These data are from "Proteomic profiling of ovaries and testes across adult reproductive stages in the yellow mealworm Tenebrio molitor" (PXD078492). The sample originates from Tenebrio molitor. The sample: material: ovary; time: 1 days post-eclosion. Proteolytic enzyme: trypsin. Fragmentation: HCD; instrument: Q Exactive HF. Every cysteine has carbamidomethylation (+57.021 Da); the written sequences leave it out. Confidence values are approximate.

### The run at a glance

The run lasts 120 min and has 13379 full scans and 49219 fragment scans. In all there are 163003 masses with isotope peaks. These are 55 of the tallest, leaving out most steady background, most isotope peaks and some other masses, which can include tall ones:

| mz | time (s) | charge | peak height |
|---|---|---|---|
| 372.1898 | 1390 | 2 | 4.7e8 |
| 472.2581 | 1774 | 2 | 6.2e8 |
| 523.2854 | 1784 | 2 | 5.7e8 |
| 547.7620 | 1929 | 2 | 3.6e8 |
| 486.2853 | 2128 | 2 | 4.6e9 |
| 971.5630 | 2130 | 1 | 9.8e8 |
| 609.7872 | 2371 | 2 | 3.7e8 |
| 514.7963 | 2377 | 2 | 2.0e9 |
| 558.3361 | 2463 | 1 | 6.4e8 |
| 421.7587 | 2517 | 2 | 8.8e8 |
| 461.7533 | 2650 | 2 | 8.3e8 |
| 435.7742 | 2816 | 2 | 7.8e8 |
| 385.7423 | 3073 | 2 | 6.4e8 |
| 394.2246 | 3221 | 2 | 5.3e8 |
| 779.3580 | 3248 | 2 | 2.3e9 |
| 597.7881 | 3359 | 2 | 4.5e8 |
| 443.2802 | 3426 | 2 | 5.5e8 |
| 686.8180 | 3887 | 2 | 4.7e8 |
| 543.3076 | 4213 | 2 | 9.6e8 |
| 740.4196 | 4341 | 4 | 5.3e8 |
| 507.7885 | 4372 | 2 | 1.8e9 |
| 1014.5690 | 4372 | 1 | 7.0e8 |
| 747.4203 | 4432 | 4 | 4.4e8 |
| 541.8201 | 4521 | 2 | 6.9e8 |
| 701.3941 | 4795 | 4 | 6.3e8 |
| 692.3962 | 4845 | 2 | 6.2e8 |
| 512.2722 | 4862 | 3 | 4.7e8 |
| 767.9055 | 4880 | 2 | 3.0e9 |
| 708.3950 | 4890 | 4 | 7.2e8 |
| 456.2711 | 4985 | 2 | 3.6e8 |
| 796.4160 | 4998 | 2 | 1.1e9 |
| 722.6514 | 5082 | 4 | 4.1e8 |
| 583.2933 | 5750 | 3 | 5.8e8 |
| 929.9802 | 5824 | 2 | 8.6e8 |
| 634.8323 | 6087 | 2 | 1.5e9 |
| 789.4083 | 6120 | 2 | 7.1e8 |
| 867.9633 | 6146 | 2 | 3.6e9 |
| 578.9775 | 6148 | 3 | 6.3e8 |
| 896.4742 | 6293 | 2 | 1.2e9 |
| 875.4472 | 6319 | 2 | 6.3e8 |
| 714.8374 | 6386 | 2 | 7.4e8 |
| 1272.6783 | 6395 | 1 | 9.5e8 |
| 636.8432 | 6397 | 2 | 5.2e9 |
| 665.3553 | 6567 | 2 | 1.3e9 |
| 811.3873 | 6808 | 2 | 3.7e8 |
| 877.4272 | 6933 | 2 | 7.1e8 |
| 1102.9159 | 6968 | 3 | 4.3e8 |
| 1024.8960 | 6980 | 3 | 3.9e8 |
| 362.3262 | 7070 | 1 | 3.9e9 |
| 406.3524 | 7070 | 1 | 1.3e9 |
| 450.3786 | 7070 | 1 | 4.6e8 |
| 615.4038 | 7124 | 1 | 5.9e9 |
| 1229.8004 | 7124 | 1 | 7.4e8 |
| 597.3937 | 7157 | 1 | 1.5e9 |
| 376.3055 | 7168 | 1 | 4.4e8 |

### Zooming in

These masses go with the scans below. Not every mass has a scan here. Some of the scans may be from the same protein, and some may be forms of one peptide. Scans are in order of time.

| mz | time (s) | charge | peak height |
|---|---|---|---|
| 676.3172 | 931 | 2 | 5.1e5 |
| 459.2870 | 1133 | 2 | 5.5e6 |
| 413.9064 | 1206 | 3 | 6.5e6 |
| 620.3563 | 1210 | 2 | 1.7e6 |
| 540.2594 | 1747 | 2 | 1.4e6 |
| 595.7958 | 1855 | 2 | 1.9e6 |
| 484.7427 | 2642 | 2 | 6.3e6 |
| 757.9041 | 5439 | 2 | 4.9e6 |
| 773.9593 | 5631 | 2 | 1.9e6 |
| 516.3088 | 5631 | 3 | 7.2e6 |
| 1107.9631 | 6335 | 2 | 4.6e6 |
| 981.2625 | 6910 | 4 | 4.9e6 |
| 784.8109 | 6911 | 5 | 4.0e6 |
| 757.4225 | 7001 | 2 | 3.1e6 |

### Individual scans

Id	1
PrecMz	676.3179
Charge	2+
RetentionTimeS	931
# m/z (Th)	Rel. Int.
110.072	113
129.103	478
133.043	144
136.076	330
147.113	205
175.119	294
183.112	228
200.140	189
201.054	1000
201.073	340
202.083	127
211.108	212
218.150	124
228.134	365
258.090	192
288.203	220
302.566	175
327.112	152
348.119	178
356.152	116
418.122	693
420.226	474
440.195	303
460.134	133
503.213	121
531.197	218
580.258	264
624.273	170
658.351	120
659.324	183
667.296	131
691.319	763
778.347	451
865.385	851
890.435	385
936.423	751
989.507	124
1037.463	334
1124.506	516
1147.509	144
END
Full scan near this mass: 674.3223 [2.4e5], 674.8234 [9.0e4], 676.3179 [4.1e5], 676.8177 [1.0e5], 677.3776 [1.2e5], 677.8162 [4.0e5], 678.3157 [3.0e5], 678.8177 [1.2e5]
Plausible peptides:
  LNSTASSPCASTR	99%
From: Uncharacterized protein (GEV33_005202, A0A8J6HMY2)
Annotation: y1 at 175.119, y6 at 691.319, y7 at 778.347, y8 at 865.385, y9 at 936.423, y10 at 1037.463, y11 at 1124.506, b2 at 228.134, b2-NH3 at 211.108, a2 at 200.140, immonium C(cam) at 133.043

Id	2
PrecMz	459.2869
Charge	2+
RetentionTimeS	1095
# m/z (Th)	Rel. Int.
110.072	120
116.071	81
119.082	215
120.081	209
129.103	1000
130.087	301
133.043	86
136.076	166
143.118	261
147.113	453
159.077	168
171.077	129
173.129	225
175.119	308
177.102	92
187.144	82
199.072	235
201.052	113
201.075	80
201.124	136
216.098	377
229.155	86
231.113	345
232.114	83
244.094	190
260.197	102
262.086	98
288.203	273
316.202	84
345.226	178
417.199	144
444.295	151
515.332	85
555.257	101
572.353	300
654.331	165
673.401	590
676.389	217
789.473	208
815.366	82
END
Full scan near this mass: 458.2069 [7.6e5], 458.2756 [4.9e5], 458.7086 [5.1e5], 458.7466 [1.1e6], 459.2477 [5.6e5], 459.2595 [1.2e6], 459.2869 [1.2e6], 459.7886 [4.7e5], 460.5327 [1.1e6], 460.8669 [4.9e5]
Plausible peptides:
  KLSSEIIK	99%
From: Calcyclin-binding protein (GEV33_012169, A0A8J6H9K0)
Annotation: y1 at 147.113, y2 at 260.197, y6 at 676.389, y7 at 789.473, y1-H2O at 129.103, y1-NH3 at 130.087

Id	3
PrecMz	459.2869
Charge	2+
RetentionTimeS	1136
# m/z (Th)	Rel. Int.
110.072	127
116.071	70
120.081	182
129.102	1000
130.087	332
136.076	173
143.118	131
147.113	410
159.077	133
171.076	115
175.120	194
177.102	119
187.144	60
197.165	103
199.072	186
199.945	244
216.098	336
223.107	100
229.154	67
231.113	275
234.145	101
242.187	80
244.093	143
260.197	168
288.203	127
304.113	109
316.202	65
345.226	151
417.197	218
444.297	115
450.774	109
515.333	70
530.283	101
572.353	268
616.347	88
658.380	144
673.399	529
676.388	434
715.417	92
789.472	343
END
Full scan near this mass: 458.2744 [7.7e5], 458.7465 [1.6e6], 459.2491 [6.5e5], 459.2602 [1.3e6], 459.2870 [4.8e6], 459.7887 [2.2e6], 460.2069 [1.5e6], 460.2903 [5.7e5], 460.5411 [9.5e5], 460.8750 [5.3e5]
Same precursor as scan 2. The peaks in common include scan 2's y1, y2, y6 and y7.
Plausible peptides:
  KLSSEIIK	99%
From: Calcyclin-binding protein (GEV33_012169, A0A8J6H9K0)
Annotation: y1 at 147.113, y2 at 260.197, y6 at 676.388, y7 at 789.472, b2 at 242.187, b6 at 658.380, y1-H2O at 129.102, y1-NH3 at 130.087, parent-NH3²⁺ at 450.774, SSE internal at 304.113, LSSE internal at 417.197

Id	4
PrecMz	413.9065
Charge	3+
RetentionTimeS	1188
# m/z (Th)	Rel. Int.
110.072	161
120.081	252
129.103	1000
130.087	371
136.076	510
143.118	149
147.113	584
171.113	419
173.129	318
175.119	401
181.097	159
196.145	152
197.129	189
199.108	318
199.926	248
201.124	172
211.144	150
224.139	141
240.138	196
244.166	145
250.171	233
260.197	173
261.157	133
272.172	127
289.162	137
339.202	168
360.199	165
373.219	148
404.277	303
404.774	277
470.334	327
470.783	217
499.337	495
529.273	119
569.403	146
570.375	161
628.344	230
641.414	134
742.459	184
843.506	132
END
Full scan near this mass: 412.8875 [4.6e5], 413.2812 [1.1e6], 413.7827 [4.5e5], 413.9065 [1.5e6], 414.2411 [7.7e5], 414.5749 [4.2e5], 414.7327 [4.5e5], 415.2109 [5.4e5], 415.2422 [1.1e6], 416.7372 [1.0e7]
Plausible peptides:
  TPTPTTAAPVKR	99%
From: Calcyclin-binding protein (GEV33_012169, A0A8J6H9K0)
Annotation: y1 at 175.119, y4 at 499.337, y4²⁺ at 250.171, y5 at 570.375, y6 at 641.414, y7 at 742.459, y8 at 843.506, y9²⁺ at 470.783, b2 at 199.108, b2-H2O at 181.097, a2 at 171.113, AAPV internal at 339.202

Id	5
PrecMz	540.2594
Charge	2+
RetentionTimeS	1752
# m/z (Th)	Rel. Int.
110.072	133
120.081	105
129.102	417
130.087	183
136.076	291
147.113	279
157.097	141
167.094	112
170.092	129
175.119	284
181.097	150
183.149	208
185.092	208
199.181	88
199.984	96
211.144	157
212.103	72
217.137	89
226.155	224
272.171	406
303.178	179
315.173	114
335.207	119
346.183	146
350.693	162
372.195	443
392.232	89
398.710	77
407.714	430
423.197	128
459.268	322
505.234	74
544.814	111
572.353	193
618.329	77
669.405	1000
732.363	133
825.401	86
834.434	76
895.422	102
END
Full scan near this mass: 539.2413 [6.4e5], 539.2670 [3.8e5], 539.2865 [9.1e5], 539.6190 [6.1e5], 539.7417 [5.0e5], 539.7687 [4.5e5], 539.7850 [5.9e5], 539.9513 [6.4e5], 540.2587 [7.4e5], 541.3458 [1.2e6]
Plausible peptides:
  SPYNLSDQR	99%
From: Calcyclin-binding protein (GEV33_012169, A0A8J6H9K0)
Annotation: y1 at 175.119, y2 at 303.178, y4 at 505.234, y5 at 618.329, y6 at 732.363, y7 at 895.422, b2 at 185.092, a2 at 157.097, immonium Y at 136.076

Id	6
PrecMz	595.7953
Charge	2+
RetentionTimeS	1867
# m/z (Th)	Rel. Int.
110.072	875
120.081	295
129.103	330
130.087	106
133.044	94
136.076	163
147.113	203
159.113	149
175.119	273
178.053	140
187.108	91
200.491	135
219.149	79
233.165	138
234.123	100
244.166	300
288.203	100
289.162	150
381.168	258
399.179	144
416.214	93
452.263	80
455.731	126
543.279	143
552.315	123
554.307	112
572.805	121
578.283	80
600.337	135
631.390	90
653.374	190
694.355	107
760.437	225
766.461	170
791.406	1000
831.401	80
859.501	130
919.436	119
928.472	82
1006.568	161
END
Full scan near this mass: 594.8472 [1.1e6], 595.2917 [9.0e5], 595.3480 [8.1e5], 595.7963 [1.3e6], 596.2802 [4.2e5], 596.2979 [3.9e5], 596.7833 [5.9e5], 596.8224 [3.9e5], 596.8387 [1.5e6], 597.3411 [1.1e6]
Plausible peptides:
  NFHPYIENR as its M+1 isotope	99%
From: Alpha-dystroglycan N-terminal domain-containing protein (GEV33_000271, A0A8J6HPI6)
Annotation: y1 at 175.119, y2 at 289.162, y5 at 694.355, y6 at 791.406, y7 at 928.472, b3 at 399.179, y7-H2O²⁺ at 455.731, b3-H2O at 381.168, a2 at 234.123, immonium H at 110.072, immonium F at 120.081, immonium Y at 136.076

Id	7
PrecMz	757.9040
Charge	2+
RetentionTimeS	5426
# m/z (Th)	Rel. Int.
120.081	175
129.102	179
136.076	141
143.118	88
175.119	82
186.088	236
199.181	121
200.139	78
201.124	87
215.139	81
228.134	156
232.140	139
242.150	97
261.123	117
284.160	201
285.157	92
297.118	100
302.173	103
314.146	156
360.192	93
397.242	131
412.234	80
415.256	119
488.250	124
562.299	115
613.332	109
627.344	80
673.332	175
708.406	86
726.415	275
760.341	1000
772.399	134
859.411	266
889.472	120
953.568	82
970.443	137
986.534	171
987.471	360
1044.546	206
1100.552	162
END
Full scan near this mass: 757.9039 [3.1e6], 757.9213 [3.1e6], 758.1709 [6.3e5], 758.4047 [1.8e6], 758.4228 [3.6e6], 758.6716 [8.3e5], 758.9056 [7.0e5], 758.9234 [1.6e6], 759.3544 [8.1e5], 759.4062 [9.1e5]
Plausible peptides:
  LTSLIQVPVGCDGR	99%
From: Alpha-dystroglycan N-terminal domain-containing protein (GEV33_000271, A0A8J6HPI6)
Annotation: y1 at 175.119, y2 at 232.140, y7 at 760.341, y8 at 859.411, y9 at 987.471, y10 at 1100.552, b2 at 215.139, b3 at 302.173, b4 at 415.256, y9-NH3 at 970.443, b3-H2O at 284.160, b4-H2O at 397.242, QV-CO internal at 200.139, SL internal at 201.124, QV internal at 228.134, IQ internal at 242.150

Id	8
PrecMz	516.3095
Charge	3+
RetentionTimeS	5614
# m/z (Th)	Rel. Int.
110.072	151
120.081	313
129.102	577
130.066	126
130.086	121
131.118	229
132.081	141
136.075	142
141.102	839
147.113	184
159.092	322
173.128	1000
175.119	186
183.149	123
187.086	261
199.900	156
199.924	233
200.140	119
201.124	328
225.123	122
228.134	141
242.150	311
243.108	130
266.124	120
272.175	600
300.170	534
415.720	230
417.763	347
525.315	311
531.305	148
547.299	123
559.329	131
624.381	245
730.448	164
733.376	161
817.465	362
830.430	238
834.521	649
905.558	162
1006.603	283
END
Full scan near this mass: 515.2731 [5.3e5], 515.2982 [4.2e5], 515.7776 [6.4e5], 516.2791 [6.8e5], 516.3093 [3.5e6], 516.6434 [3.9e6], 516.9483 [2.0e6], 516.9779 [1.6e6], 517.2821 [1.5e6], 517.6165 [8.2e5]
Plausible peptides:
  LWLQTAPLVHQLK	99%
From: Alpha-dystroglycan N-terminal domain-containing protein (GEV33_000271, A0A8J6HPI6)
Annotation: y1 at 147.113, y4 at 525.315, y5 at 624.381, y7 at 834.521, y7²⁺ at 417.763, y8 at 905.558, y9 at 1006.603, b2 at 300.170, y1-H2O at 129.102, y1-NH3 at 130.086, a2 at 272.175, immonium H at 110.072, immonium W at 159.092

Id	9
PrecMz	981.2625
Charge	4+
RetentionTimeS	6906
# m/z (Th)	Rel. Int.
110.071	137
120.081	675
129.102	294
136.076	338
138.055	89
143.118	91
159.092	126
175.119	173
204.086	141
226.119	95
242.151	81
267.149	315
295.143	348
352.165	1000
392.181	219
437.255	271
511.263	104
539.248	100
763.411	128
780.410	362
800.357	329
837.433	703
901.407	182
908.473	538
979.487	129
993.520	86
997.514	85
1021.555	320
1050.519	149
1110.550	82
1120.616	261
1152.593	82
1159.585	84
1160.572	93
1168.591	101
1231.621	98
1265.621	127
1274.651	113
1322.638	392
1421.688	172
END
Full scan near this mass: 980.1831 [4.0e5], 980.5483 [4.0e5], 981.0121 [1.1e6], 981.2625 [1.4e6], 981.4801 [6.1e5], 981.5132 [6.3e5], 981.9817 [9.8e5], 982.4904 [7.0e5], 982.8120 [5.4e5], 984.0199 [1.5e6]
Plausible peptides:
  FFGLPYSAFTLKPQLEKDDITDSSVVLAGPGNLHSR as its M+2 isotope	90%
From: Alpha-dystroglycan N-terminal domain-containing protein (GEV33_000271, A0A8J6HPI6)
Annotation: y1 at 175.119, y7 at 780.410, y8 at 837.433, y9 at 908.473, y10 at 1021.555, y11 at 1120.616, y24²⁺ at 1274.651, y32³⁺ at 1152.593, b2 at 295.143, b3 at 352.165, a2 at 267.149, PQ internal at 226.119, QL internal at 242.151, immonium H at 110.071, immonium F at 120.081, immonium Y at 136.076

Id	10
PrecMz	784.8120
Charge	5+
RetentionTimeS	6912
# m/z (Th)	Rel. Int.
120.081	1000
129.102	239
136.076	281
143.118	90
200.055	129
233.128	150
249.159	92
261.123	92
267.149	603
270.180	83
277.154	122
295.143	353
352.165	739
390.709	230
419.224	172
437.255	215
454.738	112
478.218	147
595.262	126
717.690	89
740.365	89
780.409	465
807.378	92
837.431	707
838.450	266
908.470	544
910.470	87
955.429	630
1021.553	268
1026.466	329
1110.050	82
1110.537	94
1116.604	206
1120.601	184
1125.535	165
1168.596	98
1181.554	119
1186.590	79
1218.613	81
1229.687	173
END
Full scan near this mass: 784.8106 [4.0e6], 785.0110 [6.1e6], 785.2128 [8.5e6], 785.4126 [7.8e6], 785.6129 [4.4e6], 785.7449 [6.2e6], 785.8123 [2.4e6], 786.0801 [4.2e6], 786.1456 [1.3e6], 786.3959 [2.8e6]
Plausible peptides:
  FFGLPYSAFTLKPQLEKDDITDSSVVLAGPGNLHSR	60%
From: Alpha-dystroglycan N-terminal domain-containing protein (GEV33_000271, A0A8J6HPI6), if the peptide is right
Annotation: y7 at 780.409, y7²⁺ at 390.709, y8 at 837.431, y8²⁺ at 419.224, y9 at 908.470, y9²⁺ at 454.738, y10 at 1021.553, b2 at 295.143, b3 at 352.165, y18-H2O²⁺ at 910.470, a2 at 267.149, PY-CO internal at 233.128, PY internal at 261.123, immonium F at 120.081, immonium Y at 136.076
Looks chimeric with: TKNVALGVFDALVAPCSHINEV (3+, m/z 785.41): y8 at 955.429, y9 at 1026.466, b11 at 1116.604, y10 at 1125.535, b12 at 1229.687

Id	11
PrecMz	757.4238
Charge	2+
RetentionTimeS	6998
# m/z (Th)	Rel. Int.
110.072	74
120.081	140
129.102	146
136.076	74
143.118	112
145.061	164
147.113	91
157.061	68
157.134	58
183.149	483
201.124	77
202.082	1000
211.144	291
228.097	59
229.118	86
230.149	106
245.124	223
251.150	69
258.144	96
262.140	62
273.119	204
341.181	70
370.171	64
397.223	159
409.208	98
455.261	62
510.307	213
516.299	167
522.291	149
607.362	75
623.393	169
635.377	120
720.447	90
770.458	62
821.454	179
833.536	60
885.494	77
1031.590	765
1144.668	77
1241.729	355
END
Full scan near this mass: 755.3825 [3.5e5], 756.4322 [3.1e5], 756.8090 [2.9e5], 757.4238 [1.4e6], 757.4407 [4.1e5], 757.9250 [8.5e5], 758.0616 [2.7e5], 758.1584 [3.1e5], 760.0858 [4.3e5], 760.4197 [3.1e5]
Plausible peptides:
  SGGAPLPLWLLFDK	99%
From: Alpha-dystroglycan N-terminal domain-containing protein (GEV33_000271, A0A8J6HPI6)
Annotation: y1 at 147.113, y2 at 262.140, y3 at 409.208, y4 at 522.291, y5 at 635.377, y6 at 821.454, y8 at 1031.590, y8²⁺ at 516.299, y9 at 1144.668, y10 at 1241.729, b2 at 145.061, b3 at 202.082, b4 at 273.119, b5 at 370.171, y1-H2O at 129.102, a4 at 245.124, PL-CO internal at 183.149, PL internal at 211.144, PLW internal at 397.223, LPLW internal at 510.307, PLPLW internal at 607.362, PLWLL internal at 623.393, PLPLWL internal at 720.447, PLWLLF internal at 770.458, immonium F at 120.081

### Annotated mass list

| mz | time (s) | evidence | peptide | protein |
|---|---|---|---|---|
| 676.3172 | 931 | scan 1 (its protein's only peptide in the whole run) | LNSTASSPCASTR | Uncharacterized protein (A0A8J6HMY2) (rests on one peptide) |
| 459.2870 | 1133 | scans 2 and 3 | KLSSEIIK | Calcyclin-binding protein (A0A8J6H9K0) |
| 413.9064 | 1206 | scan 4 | TPTPTTAAPVKR | Calcyclin-binding protein (A0A8J6H9K0) |
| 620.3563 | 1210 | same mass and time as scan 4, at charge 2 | TPTPTTAAPVKR | Calcyclin-binding protein (A0A8J6H9K0) |
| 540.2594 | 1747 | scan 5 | SPYNLSDQR | Calcyclin-binding protein (A0A8J6H9K0) |
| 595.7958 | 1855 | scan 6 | NFHPYIENR as its M+1 isotope | Alpha-dystroglycan N-terminal domain-containing protein (A0A8J6HPI6) |
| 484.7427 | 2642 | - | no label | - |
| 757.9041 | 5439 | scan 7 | LTSLIQVPVGCDGR | Alpha-dystroglycan N-terminal domain-containing protein (A0A8J6HPI6) |
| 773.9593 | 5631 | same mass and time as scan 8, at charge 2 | LWLQTAPLVHQLK | Alpha-dystroglycan N-terminal domain-containing protein (A0A8J6HPI6) |
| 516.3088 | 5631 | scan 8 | LWLQTAPLVHQLK | Alpha-dystroglycan N-terminal domain-containing protein (A0A8J6HPI6) |
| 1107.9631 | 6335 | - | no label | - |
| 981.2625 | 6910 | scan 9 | FFGLPYSAFTLKPQLEKDDITDSSVVLAGPGNLHSR as its M+2 isotope | Alpha-dystroglycan N-terminal domain-containing protein (A0A8J6HPI6) |
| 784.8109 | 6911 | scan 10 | FFGLPYSAFTLKPQLEKDDITDSSVVLAGPGNLHSR (uncertain) | Alpha-dystroglycan N-terminal domain-containing protein (A0A8J6HPI6), if the peptide is right |
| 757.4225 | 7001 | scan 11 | SGGAPLPLWLLFDK | Alpha-dystroglycan N-terminal domain-containing protein (A0A8J6HPI6) |

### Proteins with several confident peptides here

- Scans 2, 3, 4 and 5: 3 peptides of Calcyclin-binding protein (GEV33_012169, A0A8J6H9K0). These scans cover residues 136-144, 434-441 and 452-463 of its 619 residues.
- Scans 6, 7, 8, 9 and 11: 5 peptides of Alpha-dystroglycan N-terminal domain-containing protein (GEV33_000271, A0A8J6HPI6). These scans cover residues 17-30, 113-148, 152-178 and 545-553 of its 585 residues. Scan 10 may belong here too.